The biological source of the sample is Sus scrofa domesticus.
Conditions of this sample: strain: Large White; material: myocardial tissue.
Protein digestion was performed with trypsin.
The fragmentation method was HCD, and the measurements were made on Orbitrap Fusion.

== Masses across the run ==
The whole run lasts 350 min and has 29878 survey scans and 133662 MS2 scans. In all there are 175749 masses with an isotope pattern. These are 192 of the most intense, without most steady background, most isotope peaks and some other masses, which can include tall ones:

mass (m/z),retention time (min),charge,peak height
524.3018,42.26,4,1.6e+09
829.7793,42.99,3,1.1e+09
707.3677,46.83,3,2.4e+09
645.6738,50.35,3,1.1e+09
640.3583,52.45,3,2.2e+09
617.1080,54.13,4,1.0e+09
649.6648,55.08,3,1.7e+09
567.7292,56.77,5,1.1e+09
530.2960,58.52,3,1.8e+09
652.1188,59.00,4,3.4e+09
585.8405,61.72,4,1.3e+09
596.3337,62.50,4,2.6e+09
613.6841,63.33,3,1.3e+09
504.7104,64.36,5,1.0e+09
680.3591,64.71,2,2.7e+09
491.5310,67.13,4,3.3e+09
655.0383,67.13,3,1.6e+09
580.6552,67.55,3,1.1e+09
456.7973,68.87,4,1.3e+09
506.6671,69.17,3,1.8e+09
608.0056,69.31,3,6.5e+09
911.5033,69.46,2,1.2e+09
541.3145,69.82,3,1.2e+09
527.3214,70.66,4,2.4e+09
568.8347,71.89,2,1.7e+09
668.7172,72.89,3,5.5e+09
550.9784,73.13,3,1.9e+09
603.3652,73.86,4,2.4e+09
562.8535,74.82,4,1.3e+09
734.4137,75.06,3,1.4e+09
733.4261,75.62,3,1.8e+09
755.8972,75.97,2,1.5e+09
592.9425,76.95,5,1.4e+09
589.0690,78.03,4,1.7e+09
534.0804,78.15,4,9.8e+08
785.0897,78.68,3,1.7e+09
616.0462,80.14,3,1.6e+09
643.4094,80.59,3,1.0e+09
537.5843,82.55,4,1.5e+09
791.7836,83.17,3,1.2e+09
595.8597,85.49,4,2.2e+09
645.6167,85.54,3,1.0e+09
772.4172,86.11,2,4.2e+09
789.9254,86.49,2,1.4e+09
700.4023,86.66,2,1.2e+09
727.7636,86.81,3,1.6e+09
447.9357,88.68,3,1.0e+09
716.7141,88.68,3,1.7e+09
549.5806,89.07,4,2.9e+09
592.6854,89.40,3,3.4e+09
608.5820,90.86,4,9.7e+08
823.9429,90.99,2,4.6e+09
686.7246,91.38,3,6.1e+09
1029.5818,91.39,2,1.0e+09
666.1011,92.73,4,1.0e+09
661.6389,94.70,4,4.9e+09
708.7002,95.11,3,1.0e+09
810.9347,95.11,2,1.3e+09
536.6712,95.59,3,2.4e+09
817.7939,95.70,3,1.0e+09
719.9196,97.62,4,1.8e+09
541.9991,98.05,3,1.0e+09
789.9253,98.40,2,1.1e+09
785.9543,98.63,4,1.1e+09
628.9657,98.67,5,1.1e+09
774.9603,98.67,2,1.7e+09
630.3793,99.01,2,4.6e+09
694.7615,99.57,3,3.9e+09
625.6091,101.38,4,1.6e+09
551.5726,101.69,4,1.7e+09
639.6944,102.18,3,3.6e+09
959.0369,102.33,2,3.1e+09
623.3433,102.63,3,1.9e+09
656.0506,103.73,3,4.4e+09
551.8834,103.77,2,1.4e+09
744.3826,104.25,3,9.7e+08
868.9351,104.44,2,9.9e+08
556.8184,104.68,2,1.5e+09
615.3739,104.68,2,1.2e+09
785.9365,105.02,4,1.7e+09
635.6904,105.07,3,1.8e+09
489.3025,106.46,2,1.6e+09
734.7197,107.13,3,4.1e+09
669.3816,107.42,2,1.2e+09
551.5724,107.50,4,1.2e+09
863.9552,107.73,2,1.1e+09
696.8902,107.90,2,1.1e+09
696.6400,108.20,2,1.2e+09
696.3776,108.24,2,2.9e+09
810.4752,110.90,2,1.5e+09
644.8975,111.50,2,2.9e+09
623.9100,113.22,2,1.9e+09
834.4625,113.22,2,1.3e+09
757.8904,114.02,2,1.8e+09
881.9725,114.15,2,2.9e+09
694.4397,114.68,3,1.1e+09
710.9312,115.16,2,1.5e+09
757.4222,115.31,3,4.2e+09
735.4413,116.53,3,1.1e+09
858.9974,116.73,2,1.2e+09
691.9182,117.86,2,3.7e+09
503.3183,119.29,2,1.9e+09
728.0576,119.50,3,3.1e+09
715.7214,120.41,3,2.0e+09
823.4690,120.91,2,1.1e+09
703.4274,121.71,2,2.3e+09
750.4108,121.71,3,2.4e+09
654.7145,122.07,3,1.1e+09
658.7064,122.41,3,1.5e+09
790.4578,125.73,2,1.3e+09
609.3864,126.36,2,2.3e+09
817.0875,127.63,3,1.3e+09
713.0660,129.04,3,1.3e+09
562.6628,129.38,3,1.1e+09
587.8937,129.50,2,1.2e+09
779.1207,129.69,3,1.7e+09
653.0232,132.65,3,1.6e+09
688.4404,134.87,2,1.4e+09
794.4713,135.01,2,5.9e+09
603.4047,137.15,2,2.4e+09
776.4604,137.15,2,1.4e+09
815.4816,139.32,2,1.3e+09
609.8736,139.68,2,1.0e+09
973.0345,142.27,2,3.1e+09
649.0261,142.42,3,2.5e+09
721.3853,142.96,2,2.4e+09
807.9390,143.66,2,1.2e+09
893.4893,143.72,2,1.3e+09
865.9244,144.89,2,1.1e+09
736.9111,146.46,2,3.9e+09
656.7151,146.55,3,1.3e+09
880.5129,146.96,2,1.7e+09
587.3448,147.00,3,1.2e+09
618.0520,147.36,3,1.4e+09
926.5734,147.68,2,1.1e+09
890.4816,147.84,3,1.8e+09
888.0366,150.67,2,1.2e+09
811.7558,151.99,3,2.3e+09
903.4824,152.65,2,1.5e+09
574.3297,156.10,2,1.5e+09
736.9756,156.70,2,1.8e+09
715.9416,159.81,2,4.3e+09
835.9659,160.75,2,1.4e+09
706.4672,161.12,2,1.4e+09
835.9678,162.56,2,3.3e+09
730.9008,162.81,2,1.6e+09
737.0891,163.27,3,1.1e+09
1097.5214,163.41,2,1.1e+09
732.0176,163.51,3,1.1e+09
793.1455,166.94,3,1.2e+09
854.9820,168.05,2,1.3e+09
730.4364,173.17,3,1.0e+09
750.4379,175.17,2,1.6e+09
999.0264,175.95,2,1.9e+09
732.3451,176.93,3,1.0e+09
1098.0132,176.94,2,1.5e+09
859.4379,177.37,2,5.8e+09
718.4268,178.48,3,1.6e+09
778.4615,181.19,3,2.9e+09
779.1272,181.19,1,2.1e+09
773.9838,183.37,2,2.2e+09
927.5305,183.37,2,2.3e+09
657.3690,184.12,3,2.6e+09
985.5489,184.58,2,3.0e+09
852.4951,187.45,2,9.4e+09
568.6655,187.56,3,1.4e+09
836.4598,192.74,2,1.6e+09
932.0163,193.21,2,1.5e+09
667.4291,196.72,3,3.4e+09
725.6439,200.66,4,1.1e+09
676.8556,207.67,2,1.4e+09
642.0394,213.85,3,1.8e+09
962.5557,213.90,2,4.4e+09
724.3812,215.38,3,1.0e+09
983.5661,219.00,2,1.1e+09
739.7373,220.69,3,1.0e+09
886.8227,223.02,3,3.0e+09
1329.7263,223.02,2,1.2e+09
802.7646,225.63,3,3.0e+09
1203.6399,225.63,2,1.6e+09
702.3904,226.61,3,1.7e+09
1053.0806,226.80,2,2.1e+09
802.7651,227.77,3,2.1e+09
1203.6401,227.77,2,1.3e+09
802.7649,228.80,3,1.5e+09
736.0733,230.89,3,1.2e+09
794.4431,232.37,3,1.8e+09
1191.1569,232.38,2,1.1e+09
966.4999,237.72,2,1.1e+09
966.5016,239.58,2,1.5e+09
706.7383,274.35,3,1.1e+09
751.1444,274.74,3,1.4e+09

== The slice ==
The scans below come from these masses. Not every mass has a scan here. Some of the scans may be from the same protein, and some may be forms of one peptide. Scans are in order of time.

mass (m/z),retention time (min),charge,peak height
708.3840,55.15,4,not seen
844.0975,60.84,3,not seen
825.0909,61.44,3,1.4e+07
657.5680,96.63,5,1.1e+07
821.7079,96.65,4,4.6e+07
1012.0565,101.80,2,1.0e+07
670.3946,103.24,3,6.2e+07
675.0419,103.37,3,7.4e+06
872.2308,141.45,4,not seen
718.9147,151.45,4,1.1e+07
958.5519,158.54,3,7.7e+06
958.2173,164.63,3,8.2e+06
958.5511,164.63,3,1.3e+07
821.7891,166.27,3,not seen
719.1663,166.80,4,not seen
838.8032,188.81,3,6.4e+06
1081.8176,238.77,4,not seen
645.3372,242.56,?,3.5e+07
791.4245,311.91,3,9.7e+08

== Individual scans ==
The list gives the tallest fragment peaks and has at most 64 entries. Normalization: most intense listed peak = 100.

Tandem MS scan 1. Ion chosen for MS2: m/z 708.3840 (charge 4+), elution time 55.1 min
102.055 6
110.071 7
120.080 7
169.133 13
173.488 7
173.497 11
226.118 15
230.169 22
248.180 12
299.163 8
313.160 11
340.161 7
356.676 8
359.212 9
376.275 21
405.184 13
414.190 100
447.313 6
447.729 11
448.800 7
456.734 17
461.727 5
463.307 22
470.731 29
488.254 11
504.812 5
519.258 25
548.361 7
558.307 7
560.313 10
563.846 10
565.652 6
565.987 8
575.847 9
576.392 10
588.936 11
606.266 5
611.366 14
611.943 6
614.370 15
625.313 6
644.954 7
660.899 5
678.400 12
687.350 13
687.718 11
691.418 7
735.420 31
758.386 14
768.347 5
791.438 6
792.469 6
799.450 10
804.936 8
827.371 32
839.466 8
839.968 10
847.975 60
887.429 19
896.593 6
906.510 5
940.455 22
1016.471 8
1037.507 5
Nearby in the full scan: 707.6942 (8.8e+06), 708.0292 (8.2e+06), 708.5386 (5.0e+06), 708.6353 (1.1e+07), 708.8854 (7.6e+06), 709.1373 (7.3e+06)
Match: (+229.16)-EEHSDLPVPQNQTTEYK(+229.16)K(+229.16)
Estimated confidence: 99%
Source protein: Titin (A0A8D1CN76)
Fragment matches: 376.28: y1 +K(+229.16) | 896.59: y3 +YK(+229.16) | 448.80: y3(2+) | 563.85: y5(2+) +TE | 614.37: y6(2+) +T | 678.40: y7(2+) +Q | 735.42: y8(2+) +N | 799.45: y9(2+) +Q | 847.98: y10(2+) +P | 565.65: y10(3+) | 359.21: b1 +(+229.16)-E | 488.25: b2 +E | 625.31: b3 +H | 313.16: b3(2+) | 356.68: b4(2+) +S | 827.37: b5 +D | 414.19: b5(2+) | 940.46: b6 +L | 470.73: b6(2+) | 1037.51: b7 +P | 519.26: b7(2+) | 504.81: y4-NH3(2+) | 839.47: y10-NH3(2+) | 405.18: b5-H2O(2+) | 461.73: b6-H2O(2+) | 226.12: internal PQ | 340.16: internal PQN | 102.06: Imm-E | 110.07: Imm-H | 230.17: intact tag | 565.99: y10(3+) iso1 | 839.97: y10-NH3(2+) iso1

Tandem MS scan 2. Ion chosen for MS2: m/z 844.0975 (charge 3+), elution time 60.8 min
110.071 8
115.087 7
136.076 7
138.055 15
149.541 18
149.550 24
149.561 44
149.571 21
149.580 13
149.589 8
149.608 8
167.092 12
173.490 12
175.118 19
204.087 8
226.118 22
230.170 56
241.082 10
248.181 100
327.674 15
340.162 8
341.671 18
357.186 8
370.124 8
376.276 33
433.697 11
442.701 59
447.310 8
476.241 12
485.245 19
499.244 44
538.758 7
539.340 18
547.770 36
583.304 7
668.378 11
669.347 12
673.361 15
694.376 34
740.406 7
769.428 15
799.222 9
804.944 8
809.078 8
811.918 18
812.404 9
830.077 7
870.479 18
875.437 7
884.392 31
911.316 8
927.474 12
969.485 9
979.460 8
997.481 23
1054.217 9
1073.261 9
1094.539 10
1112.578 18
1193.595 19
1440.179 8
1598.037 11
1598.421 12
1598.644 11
Match: (+229.16)-EEH(+57.02)SDLPVPQNQTTEYK(+229.16)
Estimated confidence: 70%
Source protein: Titin (A0A8D1CN76), if the peptide is right
Fragment matches: 376.28: y1 +K(+229.16) | 539.34: y2 +Y | 668.38: y3 +E | 769.43: y4 +T | 870.48: y5 +T | 1112.58: y7 +NQ | 669.35: y9(2+) +PQ | 341.67: b3(2+) +(+229.16)-EEH(+57.02) | 884.39: b5 +SD | 442.70: b5(2+) | 997.48: b6 +L | 499.24: b6(2+) | 1094.54: b7 +P | 547.77: b7(2+) | 1193.60: b8 +V | 433.70: b5-H2O(2+) | 979.46: b6-H2O | 538.76: b7-H2O(2+) | 969.49: a6 | 340.16: internal PQN | 110.07: Imm-H | 136.08: Imm-Y | 230.17: intact tag

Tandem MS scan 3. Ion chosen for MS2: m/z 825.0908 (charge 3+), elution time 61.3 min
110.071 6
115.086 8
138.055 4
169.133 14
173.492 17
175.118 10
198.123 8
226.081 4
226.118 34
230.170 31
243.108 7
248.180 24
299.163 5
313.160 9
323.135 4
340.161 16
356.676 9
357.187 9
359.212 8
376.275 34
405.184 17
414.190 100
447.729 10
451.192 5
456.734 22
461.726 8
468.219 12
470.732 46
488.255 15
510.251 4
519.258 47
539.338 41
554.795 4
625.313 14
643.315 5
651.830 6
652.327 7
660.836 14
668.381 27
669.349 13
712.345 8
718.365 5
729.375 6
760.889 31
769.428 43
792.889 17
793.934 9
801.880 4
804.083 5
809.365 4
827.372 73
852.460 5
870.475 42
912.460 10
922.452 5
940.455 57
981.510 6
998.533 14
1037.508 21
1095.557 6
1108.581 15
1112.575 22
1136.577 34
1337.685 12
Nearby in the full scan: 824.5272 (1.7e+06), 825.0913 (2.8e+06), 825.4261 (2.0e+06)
Compared with scan 1, the neutral mass is about 357.26 Da lighter. Shared peaks include scan 1's b4(2+), b5, b5(2+), b6, b6(2+), b7, b7(2+) and y1. Shifted by that mass, divided by the ion's charge: scan 1's y3 to 539.34 (y2 here), y10(2+) to 669.35 (y9(2+) here).
Match: (+229.16)-EEHSDLPVPQNQTTEYK(+229.16)
Estimated confidence: 99%
Source protein: Titin (A0A8D1CN76)
Fragment matches: 376.28: y1 +K(+229.16) | 539.34: y2 +Y | 668.38: y3 +E | 769.43: y4 +T | 870.48: y5 +T | 998.53: y6 +Q | 1112.58: y7 +N | 1337.69: y9 +PQ | 669.35: y9(2+) | 359.21: b1 +(+229.16)-E | 488.26: b2 +E | 625.31: b3 +H | 313.16: b3(2+) | 712.35: b4 +S | 356.68: b4(2+) | 827.37: b5 +D | 414.19: b5(2+) | 940.46: b6 +L | 470.73: b6(2+) | 1037.51: b7 +P | 519.26: b7(2+) | 1136.58: b8 +V | 852.46: y5-H2O | 981.51: y6-NH3 | 1095.56: y7-NH3 | 660.84: y9-NH3(2+) | 809.37: b5-H2O | 405.18: b5-H2O(2+) | 922.45: b6-H2O | 461.73: b6-H2O(2+) | 510.25: b7-H2O(2+) | 912.46: a6 | 1108.58: a8 | 198.12: internal PQ-CO | 226.12: internal PQ | 243.11: internal QN | 340.16: internal PQN | 468.22: internal PQNQ | 110.07: Imm-H | 230.17: intact tag

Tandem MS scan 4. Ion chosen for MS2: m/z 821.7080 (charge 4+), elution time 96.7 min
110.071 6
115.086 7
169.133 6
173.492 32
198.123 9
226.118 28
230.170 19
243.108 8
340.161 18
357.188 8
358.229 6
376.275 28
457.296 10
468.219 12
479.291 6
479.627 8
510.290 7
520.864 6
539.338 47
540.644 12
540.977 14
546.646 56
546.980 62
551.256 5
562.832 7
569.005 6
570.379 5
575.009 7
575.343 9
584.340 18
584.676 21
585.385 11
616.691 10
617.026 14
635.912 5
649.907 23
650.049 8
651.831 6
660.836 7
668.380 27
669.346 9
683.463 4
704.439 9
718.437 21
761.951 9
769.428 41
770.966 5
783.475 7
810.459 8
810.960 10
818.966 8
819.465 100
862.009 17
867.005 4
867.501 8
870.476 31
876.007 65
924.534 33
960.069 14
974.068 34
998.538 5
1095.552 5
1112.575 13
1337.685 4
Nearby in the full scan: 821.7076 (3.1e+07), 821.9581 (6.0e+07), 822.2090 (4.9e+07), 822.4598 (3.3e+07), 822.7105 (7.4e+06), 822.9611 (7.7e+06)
Compared with scan 3, the neutral mass is about 810.55 Da heavier. Shared peaks include scan 3's y2, y3, y4, y5, y6, y7, y9 and y9(2+). Moved by the same mass, divided by the ion's charge: scan 3's b3(2+) to 718.44 (b8(2+) here), b4(2+) to 761.95 (b9(2+) here), b5(2+) to 819.47 (b10(2+) here), b6(2+) to 876.01 (b11(2+) here), b7(2+) to 924.53 (b12(2+) here).
Match: (+229.16)-QVLLK(+229.16)EEHSDLPVPQNQTTEYK(+229.16)
Estimated confidence: 99%
Source protein: Titin (A0A8D1CN76)
Fragment matches: 376.28: y1 +K(+229.16) | 539.34: y2 +Y | 668.38: y3 +E | 769.43: y4 +T | 870.48: y5 +T | 998.54: y6 +Q | 1112.58: y7 +N | 1337.69: y9 +PQ | 669.35: y9(2+) | 358.23: b1 +(+229.16)-Q | 457.30: b2 +V | 570.38: b3 +L | 683.46: b4 +L | 520.86: b5(2+) +K(+229.16) | 585.39: b6(2+) +E | 649.91: b7(2+) +E | 718.44: b8(2+) +H | 479.29: b8(3+) | 761.95: b9(2+) +S | 819.47: b10(2+) +D | 546.65: b10(3+) | 876.01: b11(2+) +L | 584.34: b11(3+) | 924.53: b12(2+) +P | 616.69: b12(3+) | 974.07: b13(2+) +V | 1095.55: y7-NH3 | 660.84: y9-NH3(2+) | 810.46: b10-H2O(2+) | 810.96: b10-NH3(2+) | 867.01: b11-H2O(2+) | 867.50: b11-NH3(2+) | 198.12: internal PQ-CO | 226.12: internal PQ | 243.11: internal QN | 340.16: internal PQN | 468.22: internal PQNQ | 110.07: Imm-H | 230.17: intact tag | 479.63: b8(3+) iso1 | 546.98: b10(3+) iso1 | 584.68: b11(3+) iso1 | 617.03: b12(3+) iso1

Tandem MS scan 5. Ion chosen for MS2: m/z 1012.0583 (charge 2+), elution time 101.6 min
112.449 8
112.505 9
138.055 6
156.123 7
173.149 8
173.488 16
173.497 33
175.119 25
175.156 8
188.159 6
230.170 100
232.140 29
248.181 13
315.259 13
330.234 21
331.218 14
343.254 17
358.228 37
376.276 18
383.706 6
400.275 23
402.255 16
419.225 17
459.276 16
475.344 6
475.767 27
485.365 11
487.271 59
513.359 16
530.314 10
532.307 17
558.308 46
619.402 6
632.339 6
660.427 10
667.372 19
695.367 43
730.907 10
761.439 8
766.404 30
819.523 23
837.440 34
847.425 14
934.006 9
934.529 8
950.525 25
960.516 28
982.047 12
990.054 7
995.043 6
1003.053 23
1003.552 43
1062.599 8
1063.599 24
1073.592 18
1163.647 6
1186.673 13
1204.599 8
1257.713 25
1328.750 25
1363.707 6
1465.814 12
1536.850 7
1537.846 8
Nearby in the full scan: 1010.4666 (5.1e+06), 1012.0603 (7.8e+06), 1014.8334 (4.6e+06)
Match: (+229.16)-QEAHAALILSQSLAEGR
Estimated confidence: 99%
Source protein: Titin (A0A8D1CN76)
Fragment matches: 175.12: y1 +R | 232.14: y2 +G | 632.34: y6 | 847.43: y8 +SQ | 960.52: y9 +L | 1073.59: y10 +I | 1186.67: y11 +L | 1257.71: y12 +A | 1328.75: y13 +A | 1465.81: y14 +H | 1536.85: y15 +A | 358.23: b1 +(+229.16)-Q | 487.27: b2 +E | 558.31: b3 +A | 695.37: b4 +H | 766.40: b5 +A | 837.44: b6 +A | 950.53: b7 +L | 1063.60: b8 +I | 532.31: b8(2+) | 730.91: b12-H2O(2+) | 330.23: a1 | 459.28: a2 | 530.31: a3 | 667.37: a4 | 1003.05: precursor-H2O(2+) | 1003.55: precursor-NH3(2+) | 230.17: intact tag | 1537.85: y15 iso1

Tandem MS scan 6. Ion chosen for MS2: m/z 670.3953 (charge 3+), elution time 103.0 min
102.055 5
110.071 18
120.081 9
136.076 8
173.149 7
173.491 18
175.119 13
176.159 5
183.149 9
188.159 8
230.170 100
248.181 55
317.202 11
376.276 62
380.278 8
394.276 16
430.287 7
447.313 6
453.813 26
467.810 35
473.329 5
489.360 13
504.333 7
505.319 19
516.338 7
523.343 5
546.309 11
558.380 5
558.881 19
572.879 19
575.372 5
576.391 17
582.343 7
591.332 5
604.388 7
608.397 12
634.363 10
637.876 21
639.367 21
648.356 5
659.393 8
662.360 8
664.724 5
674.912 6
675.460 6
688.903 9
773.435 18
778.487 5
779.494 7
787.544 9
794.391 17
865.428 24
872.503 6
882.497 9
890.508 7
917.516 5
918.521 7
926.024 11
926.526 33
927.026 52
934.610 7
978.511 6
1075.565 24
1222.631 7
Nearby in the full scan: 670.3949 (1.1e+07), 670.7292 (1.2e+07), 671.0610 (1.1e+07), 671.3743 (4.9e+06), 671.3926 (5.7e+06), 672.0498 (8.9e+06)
Match: (+229.16)-SLK(+229.16)FPLAC(+57.02)EEK(+229.16)
Estimated confidence: 99%
Source protein: Titin (A0A8D1CN76)
Fragment matches: 376.28: y1 +K(+229.16) | 505.32: y2 +E | 634.36: y3 +E | 794.39: y4 +C(+57.02) | 865.43: y5 +A | 978.51: y6 +L | 1075.57: y7 +P | 1222.63: y8 +F | 317.20: b1 +(+229.16)-S | 430.29: b2 +L | 787.54: b3 +K(+229.16) | 394.28: b3(2+) | 934.61: b4 +F | 467.81: b4(2+) | 516.34: b5(2+) +P | 572.88: b6(2+) +L | 608.40: b7(2+) +A | 664.72: precursor-NH3(3+) | 102.06: Imm-E | 120.08: Imm-F | 230.17: intact tag

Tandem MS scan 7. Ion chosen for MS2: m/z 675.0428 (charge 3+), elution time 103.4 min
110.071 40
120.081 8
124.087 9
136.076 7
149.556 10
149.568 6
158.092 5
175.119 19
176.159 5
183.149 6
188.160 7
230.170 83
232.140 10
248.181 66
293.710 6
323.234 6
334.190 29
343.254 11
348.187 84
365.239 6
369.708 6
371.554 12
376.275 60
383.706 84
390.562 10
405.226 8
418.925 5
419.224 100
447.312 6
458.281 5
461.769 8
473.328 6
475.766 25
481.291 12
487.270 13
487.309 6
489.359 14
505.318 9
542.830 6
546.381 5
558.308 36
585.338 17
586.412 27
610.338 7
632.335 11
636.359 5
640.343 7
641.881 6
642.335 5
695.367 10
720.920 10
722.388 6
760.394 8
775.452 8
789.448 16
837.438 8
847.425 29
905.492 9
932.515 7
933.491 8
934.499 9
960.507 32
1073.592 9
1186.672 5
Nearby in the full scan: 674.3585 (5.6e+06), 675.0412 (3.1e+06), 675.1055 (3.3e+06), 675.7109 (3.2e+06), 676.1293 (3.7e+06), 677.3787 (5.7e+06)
The same neutral mass as scan 5, at another charge, but 2 min later. The peaks in common include that scan's b6, y1, y2, y6, y8, y9, y10 and y11.
Match: (+229.16)-QEAHAALILSQSLAEGR
Estimated confidence: 99%
Source protein: Titin (A0A8D1CN76)
Fragment matches: 175.12: y1 +R | 232.14: y2 +G | 632.34: y6 | 760.39: y7 +Q | 847.43: y8 +S | 960.51: y9 +L | 1073.59: y10 +I | 1186.67: y11 +L | 487.27: b2 +(+229.16)-QE | 558.31: b3 +A | 695.37: b4 +H | 348.19: b4(2+) | 383.71: b5(2+) +A | 837.44: b6 +A | 419.22: b6(2+) | 475.77: b7(2+) +L | 158.09: y1-NH3 | 932.52: b7-H2O | 933.49: b7-NH3 | 110.07: Imm-H | 230.17: intact tag | 934.50: b7-NH3 iso1

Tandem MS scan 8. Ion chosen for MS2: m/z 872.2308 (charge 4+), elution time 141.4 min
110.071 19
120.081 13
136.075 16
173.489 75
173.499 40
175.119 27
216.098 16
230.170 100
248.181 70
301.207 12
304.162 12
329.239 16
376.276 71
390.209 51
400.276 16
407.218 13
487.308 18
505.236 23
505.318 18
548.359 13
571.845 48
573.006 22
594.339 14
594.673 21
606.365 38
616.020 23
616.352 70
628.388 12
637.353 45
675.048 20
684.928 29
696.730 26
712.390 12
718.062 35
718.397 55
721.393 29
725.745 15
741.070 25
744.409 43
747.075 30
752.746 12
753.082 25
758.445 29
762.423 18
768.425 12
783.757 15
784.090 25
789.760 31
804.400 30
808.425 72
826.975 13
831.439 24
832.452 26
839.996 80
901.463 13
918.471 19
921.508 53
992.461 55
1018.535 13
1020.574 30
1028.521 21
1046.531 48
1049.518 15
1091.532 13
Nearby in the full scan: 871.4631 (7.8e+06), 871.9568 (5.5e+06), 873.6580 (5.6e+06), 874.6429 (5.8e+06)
Match: (+229.16)-TLPK(+229.16)EDILM(+15.99)HQELESQVVLSDTEK(+229.16)
Estimated confidence: 99%
Source protein: Titin (A0A8D1CN76)
Fragment matches: 376.28: y1 +K(+229.16) | 505.32: y2 +E | 606.37: y3 +T | 721.39: y4 +D | 808.43: y5 +S | 921.51: y6 +L | 1020.57: y7 +V | 571.85: b6(2+) | 628.39: b7(2+) +I | 684.93: b8(2+) +L | 758.45: b9(2+) +M(+15.99) | 826.98: b10(2+) +H | 594.34: b11(3+) +Q | 637.35: b12(3+) +E | 675.05: b13(3+) +L | 718.06: b14(3+) +E | 747.08: b15(3+) +S | 789.76: b16(3+) +Q | 487.31: y2-H2O | 110.07: Imm-H | 230.17: intact tag | 594.67: b11(3+) iso1 | 718.40: b14(3+) iso1

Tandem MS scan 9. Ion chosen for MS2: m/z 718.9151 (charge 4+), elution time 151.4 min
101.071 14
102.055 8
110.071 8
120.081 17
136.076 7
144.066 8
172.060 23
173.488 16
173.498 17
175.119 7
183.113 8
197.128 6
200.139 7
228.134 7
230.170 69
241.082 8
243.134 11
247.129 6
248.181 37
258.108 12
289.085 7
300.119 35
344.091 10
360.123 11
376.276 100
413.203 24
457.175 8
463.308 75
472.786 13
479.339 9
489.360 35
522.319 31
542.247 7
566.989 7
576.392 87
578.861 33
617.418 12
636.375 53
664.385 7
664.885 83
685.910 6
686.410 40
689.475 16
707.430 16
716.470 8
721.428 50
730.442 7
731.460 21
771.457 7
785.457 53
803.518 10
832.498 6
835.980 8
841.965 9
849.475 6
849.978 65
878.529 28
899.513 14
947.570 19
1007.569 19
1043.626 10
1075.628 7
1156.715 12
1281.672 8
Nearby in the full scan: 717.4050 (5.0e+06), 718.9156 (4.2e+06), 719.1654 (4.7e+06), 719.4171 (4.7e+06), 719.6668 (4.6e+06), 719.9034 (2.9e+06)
Match: (+229.16)-K(+229.16)EPMVIN(+0.98)GIQEVQGSNILSK(+229.16)
Estimated confidence: 99%
Source protein: Titin (A0A8D1CN76)
Fragment matches: 376.28: y1 +K(+229.16) | 463.31: y2 +S | 576.39: y3 +L | 689.48: y4 +I | 803.52: y5 +N | 947.57: y7 +GS | 1075.63: y8 +Q | 716.47: b2 +(+229.16)-K(+229.16)E | 472.79: b4(2+) +PM | 1043.63: b5 +V | 522.32: b5(2+) | 1156.72: b6 +I | 578.86: b6(2+) | 636.38: b7(2+) +N(+0.98) | 664.89: b8(2+) +G | 721.43: b9(2+) +I | 785.46: b10(2+) +Q | 849.98: b11(2+) +E | 899.51: b12(2+) +V | 200.14: internal VQ-CO | 228.13: internal VQ | 258.11: internal QE | 101.07: Imm-Q | 102.06: Imm-E | 230.17: intact tag

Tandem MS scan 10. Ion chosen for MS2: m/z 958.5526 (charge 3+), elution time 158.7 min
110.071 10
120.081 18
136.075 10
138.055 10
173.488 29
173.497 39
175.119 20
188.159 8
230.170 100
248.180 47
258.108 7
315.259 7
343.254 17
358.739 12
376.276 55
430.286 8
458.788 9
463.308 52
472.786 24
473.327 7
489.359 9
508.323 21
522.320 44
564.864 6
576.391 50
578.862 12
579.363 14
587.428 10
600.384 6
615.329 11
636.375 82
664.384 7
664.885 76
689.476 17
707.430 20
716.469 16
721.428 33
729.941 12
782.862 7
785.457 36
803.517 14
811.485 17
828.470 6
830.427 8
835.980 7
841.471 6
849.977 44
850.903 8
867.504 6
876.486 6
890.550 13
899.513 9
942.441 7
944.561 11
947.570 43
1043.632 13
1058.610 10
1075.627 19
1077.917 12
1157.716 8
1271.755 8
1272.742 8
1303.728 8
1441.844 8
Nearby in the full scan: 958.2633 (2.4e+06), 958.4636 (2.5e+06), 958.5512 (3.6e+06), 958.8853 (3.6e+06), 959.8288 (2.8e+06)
Match: (+229.16)-K(+229.16)EPMVIN(+0.98)GIQEVQGSNILSK(+229.16) with an M+1 precursor
Estimated confidence: 90%
Source protein: Titin (A0A8D1CN76)
Fragment matches: 376.28: y1 +K(+229.16) | 463.31: y2 +S | 576.39: y3 +L | 689.48: y4 +I | 803.52: y5 +N | 890.55: y6 +S | 947.57: y7 +G | 1075.63: y8 +Q | 587.43: b1 +(+229.16)-K(+229.16) | 716.47: b2 +E | 358.74: b2(2+) | 944.56: b4 +PM | 472.79: b4(2+) | 1043.63: b5 +V | 522.32: b5(2+) | 578.86: b6(2+) +I | 636.38: b7(2+) +N(+0.98) | 664.89: b8(2+) +G | 1441.84: b9 +I | 721.43: b9(2+) | 785.46: b10(2+) +Q | 849.98: b11(2+) +E | 899.51: b12(2+) +V | 1058.61: y8-NH3 | 841.47: b11-NH3(2+) | 258.11: internal QE | 230.17: intact tag | 579.36: b6(2+) iso1

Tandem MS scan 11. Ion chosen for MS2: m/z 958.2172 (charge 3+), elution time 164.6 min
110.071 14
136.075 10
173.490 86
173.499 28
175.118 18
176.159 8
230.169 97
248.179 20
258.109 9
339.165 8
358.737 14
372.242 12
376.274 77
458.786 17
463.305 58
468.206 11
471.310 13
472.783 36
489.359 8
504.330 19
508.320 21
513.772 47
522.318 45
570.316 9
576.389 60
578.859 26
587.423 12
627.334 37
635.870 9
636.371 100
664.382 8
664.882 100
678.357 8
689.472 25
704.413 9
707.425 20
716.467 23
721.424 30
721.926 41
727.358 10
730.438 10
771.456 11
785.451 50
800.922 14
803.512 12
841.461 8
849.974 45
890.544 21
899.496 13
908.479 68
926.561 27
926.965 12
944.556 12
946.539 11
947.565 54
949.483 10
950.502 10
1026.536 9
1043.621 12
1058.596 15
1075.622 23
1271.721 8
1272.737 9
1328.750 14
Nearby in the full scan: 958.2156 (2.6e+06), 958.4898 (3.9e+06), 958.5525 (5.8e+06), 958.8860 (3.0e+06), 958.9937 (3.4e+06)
Same neutral mass as scan 9, in a different charge state, but 13 min later. The peaks in common include that scan's b11(2+), y1, y2, y3, y4, y5, y7 and y8.
Match: (+229.16)-K(+229.16)EPMVIN(+0.98)GIQEVQGSNILSK(+229.16)
Estimated confidence: 99%
Source protein: Titin (A0A8D1CN76)
Fragment matches: 376.27: y1 +K(+229.16) | 463.31: y2 +S | 576.39: y3 +L | 689.47: y4 +I | 803.51: y5 +N | 890.54: y6 +S | 947.57: y7 +G | 1075.62: y8 +Q | 587.42: b1 +(+229.16)-K(+229.16) | 716.47: b2 +E | 358.74: b2(2+) | 944.56: b4 +PM | 472.78: b4(2+) | 1043.62: b5 +V | 522.32: b5(2+) | 578.86: b6(2+) +I | 636.37: b7(2+) +N(+0.98) | 1328.75: b8 +G | 664.88: b8(2+) | 721.42: b9(2+) +I | 785.45: b10(2+) +Q | 849.97: b11(2+) +E | 1058.60: y8-NH3 | 841.46: b11-NH3(2+) | 258.11: internal QE | 230.17: intact tag | 721.93: b9(2+) iso1

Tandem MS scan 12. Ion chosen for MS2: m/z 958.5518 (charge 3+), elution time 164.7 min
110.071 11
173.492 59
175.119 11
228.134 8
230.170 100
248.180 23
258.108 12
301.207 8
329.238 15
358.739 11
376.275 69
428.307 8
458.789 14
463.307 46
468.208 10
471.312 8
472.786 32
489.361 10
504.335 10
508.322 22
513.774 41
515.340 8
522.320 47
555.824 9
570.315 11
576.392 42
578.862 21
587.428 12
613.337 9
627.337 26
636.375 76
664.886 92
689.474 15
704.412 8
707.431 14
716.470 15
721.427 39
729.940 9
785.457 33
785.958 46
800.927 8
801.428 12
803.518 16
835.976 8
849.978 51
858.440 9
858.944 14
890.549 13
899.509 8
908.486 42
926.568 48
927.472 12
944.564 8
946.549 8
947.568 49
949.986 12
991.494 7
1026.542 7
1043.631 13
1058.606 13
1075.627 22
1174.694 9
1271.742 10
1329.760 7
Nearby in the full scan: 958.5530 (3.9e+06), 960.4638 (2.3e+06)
Match: (+229.16)-K(+229.16)EPMVIN(+0.98)GIQEVQGSNILSK(+229.16) with an M+1 precursor
Estimated confidence: 90%
Source protein: Titin (A0A8D1CN76)
Fragment matches: 376.28: y1 +K(+229.16) | 463.31: y2 +S | 576.39: y3 +L | 689.47: y4 +I | 803.52: y5 +N | 890.55: y6 +S | 947.57: y7 +G | 1075.63: y8 +Q | 1174.69: y9 +V | 587.43: b1 +(+229.16)-K(+229.16) | 716.47: b2 +E | 358.74: b2(2+) | 944.56: b4 +PM | 472.79: b4(2+) | 1043.63: b5 +V | 522.32: b5(2+) | 578.86: b6(2+) +I | 1271.74: b7 +N(+0.98) | 636.38: b7(2+) | 664.89: b8(2+) +G | 721.43: b9(2+) +I | 785.46: b10(2+) +Q | 849.98: b11(2+) +E | 899.51: b12(2+) +V | 1058.61: y8-NH3 | 228.13: internal VQ | 258.11: internal QE | 230.17: intact tag | 785.96: b10(2+) iso1

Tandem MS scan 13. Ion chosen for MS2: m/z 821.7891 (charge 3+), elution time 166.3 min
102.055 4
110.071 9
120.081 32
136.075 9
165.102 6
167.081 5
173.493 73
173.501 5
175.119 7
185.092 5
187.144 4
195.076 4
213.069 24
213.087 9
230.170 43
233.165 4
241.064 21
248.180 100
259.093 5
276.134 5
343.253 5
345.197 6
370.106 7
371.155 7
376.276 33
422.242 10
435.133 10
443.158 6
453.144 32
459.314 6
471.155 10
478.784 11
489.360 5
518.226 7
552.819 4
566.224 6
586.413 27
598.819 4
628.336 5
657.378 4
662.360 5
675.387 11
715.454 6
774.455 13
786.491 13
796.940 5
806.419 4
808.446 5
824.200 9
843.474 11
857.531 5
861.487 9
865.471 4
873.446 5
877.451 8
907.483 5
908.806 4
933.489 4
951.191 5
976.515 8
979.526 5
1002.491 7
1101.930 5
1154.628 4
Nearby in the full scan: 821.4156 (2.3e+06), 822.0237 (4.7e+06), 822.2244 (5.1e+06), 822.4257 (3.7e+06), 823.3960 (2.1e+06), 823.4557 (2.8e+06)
Match: (+229.16)-ISSSAVSIEESSSLAAEPLK(+229.16)
Estimated confidence: 99%
Source protein: Titin (A0A8D1CN76)
Fragment matches: 376.28: y1 +K(+229.16) | 489.36: y2 +L | 586.41: y3 +P | 715.45: y4 +E | 786.49: y5 +A | 857.53: y6 +A | 343.25: b1 +(+229.16)-I | 675.39: b5 | 774.46: b6 +V | 861.49: b7 +S | 657.38: b5-H2O | 843.47: b7-H2O | 102.06: Imm-E | 230.17: intact tag

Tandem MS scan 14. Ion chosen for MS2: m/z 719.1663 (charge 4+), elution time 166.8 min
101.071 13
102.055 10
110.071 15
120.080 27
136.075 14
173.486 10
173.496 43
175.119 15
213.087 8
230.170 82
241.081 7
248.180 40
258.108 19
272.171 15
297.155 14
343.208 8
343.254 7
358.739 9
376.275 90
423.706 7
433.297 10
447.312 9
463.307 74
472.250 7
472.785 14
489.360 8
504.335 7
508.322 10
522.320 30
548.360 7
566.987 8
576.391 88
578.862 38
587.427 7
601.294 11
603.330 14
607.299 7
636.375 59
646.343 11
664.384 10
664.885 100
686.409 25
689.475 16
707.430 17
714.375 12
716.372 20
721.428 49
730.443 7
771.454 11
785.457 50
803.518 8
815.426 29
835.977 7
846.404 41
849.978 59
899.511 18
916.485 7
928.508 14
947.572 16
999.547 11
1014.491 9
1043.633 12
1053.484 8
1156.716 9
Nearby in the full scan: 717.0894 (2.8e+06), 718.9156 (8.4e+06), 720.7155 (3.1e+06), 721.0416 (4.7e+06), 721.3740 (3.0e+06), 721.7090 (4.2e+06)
Match: (+229.16)-K(+229.16)EPMVIN(+0.98)GIQEVQGSNILSK(+229.16) with an M+1 precursor
Estimated confidence: 90%
Source protein: Titin (A0A8D1CN76)
Fragment matches: 376.28: y1 +K(+229.16) | 463.31: y2 +S | 576.39: y3 +L | 689.48: y4 +I | 803.52: y5 +N | 947.57: y7 +GS | 587.43: b1 +(+229.16)-K(+229.16) | 358.74: b2(2+) +E | 472.79: b4(2+) +PM | 1043.63: b5 +V | 522.32: b5(2+) | 1156.72: b6 +I | 578.86: b6(2+) | 636.38: b7(2+) +N(+0.98) | 664.89: b8(2+) +G | 721.43: b9(2+) +I | 785.46: b10(2+) +Q | 849.98: b11(2+) +E | 899.51: b12(2+) +V | 258.11: internal QE | 101.07: Imm-Q | 102.06: Imm-E | 230.17: intact tag

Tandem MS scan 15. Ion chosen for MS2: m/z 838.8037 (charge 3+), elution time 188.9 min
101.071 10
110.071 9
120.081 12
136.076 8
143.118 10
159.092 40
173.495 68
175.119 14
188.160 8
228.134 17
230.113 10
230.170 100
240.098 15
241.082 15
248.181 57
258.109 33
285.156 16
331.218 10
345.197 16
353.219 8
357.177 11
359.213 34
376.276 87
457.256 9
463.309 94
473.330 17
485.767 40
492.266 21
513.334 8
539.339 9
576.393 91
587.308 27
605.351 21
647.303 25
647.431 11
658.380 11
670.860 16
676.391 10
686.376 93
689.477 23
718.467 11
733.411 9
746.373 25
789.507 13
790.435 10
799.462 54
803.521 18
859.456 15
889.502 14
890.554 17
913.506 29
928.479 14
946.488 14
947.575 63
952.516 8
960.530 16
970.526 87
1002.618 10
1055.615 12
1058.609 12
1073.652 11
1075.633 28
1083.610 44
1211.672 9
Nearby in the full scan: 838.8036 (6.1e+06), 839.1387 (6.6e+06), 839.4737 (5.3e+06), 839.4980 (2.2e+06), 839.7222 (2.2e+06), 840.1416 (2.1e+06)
Relative to scan 11, the neutral mass is about 358.24 Da lighter. Recurring here: that scan's y1, y2, y3, y4, y5, y6, y7 and y8. Shifted by that mass: that scan's b8 to 970.53 (b7 here).
Match: (+229.16)-EPMVINGIQEVQGSNILSK(+229.16)
Estimated confidence: 99%
Source protein: Titin (A0A8D1CN76)
Fragment matches: 376.28: y1 +K(+229.16) | 463.31: y2 +S | 576.39: y3 +L | 689.48: y4 +I | 803.52: y5 +N | 890.55: y6 +S | 947.58: y7 +G | 1075.63: y8 +Q | 359.21: b1 +(+229.16)-E | 587.31: b3 +PM | 686.38: b4 +V | 799.46: b5 +I | 913.51: b6 +N | 970.53: b7 +G | 1083.61: b8 +I | 1211.67: b9 +Q | 1058.61: y8-NH3 | 952.52: b7-H2O | 331.22: a1 | 658.38: a4 | 1055.62: a8 | 228.13: internal IN | 230.11: internal QE-CO | 240.10: internal QE-H2O | 258.11: internal QE | 285.16: internal ING | 357.18: internal QEV | 101.07: Imm-Q | 230.17: intact tag
Probable co-eluting peptide: (+229.16)-DFLAGGVAAAISK(+229.16)/2 at m/z 839.50, with 492.27: b2 | 605.35: b3 | 647.43: y4 | 676.39: b4 | 718.47: y5 | 733.41: b5 | 789.51: y6 | 790.44: b6 | 889.50: b7 | 1002.62: y9 | 1073.65: y10

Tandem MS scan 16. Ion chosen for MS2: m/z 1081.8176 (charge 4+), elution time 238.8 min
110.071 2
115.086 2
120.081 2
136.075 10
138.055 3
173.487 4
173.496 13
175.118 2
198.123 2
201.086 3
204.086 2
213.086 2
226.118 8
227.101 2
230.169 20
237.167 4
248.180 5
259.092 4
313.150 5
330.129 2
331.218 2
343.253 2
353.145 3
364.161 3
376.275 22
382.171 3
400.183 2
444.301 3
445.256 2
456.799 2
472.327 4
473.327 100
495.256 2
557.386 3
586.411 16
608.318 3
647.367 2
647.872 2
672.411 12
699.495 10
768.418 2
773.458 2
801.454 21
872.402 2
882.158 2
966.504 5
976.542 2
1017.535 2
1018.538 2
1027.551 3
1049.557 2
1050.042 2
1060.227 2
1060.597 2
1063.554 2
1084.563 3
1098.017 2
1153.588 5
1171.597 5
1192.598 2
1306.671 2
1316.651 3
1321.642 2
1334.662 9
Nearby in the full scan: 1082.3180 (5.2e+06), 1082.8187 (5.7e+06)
Match: (+229.16)-TLLDEPEGSYPQSSIEETPPHLYPTSVAEEVLLPK(+229.16)
Estimated confidence: 90%
Source protein: Titin (A0A8D1CN76)
Fragment matches: 376.28: y1 +K(+229.16) | 473.33: y2 +P | 237.17: y2(2+) | 586.41: y3 +L | 699.50: y4 +L | 331.22: b1 +(+229.16)-T | 444.30: b2 +L | 557.39: b3 +L | 672.41: b4 +D | 801.45: b5 +E | 1027.55: b7 +PE | 1084.56: b8 +G | 1171.60: b9 +S | 1334.66: b10 +Y | 1153.59: b9-H2O | 1316.65: b10-H2O | 773.46: a5 | 1306.67: a10 | 198.12: internal PQ-CO | 201.09: internal AE | 226.12: internal PQ | 227.10: internal EP | 259.09: internal EE | 313.15: internal PQS | 330.13: internal AEE | 400.18: internal PQSS | 445.26: internal PPHL | 608.32: internal PPHLY | 110.07: Imm-H | 136.08: Imm-Y | 230.17: intact tag

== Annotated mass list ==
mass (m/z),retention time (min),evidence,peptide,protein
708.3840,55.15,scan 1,(+229.16)-EEHSDLPVPQNQTTEYK(+229.16)K(+229.16),Titin (A0A8D1CN76)
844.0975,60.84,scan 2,(+229.16)-EEH(+57.02)SDLPVPQNQTTEYK(+229.16) (uncertain),"Titin (A0A8D1CN76), if the peptide is right"
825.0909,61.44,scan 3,(+229.16)-EEHSDLPVPQNQTTEYK(+229.16),Titin (A0A8D1CN76)
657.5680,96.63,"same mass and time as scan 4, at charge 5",(+229.16)-QVLLK(+229.16)EEHSDLPVPQNQTTEYK(+229.16),Titin (A0A8D1CN76)
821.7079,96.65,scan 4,(+229.16)-QVLLK(+229.16)EEHSDLPVPQNQTTEYK(+229.16),Titin (A0A8D1CN76)
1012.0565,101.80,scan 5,(+229.16)-QEAHAALILSQSLAEGR,Titin (A0A8D1CN76)
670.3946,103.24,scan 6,(+229.16)-SLK(+229.16)FPLAC(+57.02)EEK(+229.16),Titin (A0A8D1CN76)
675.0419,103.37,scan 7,(+229.16)-QEAHAALILSQSLAEGR,Titin (A0A8D1CN76)
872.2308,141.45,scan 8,(+229.16)-TLPK(+229.16)EDILM(+15.99)HQELESQVVLSDTEK(+229.16),Titin (A0A8D1CN76)
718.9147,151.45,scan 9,(+229.16)-K(+229.16)EPMVIN(+0.98)GIQEVQGSNILSK(+229.16),Titin (A0A8D1CN76)
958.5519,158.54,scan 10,(+229.16)-K(+229.16)EPMVIN(+0.98)GIQEVQGSNILSK(+229.16) with an M+1 precursor,Titin (A0A8D1CN76)
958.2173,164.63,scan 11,(+229.16)-K(+229.16)EPMVIN(+0.98)GIQEVQGSNILSK(+229.16),Titin (A0A8D1CN76)
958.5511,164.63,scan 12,(+229.16)-K(+229.16)EPMVIN(+0.98)GIQEVQGSNILSK(+229.16) with an M+1 precursor,Titin (A0A8D1CN76)
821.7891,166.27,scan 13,(+229.16)-ISSSAVSIEESSSLAAEPLK(+229.16),Titin (A0A8D1CN76)
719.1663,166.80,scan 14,(+229.16)-K(+229.16)EPMVIN(+0.98)GIQEVQGSNILSK(+229.16) with an M+1 precursor,Titin (A0A8D1CN76)
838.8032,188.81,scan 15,(+229.16)-EPMVINGIQEVQGSNILSK(+229.16),Titin (A0A8D1CN76)
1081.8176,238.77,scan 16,(+229.16)-TLLDEPEGSYPQSSIEETPPHLYPTSVAEEVLLPK(+229.16),Titin (A0A8D1CN76)
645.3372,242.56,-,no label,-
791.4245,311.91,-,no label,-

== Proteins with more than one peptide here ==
- Scans 1, 3, 4, 5, 6, 7, 8, 9, 10, 11, 12, 13, 14, 15 and 16: 10 peptides of Titin (A0A8D1CN76). These scans cover residues 3905-3983, 4001-4017 and 4066-4118 of its 27023 residues. Scan 2 may belong here too.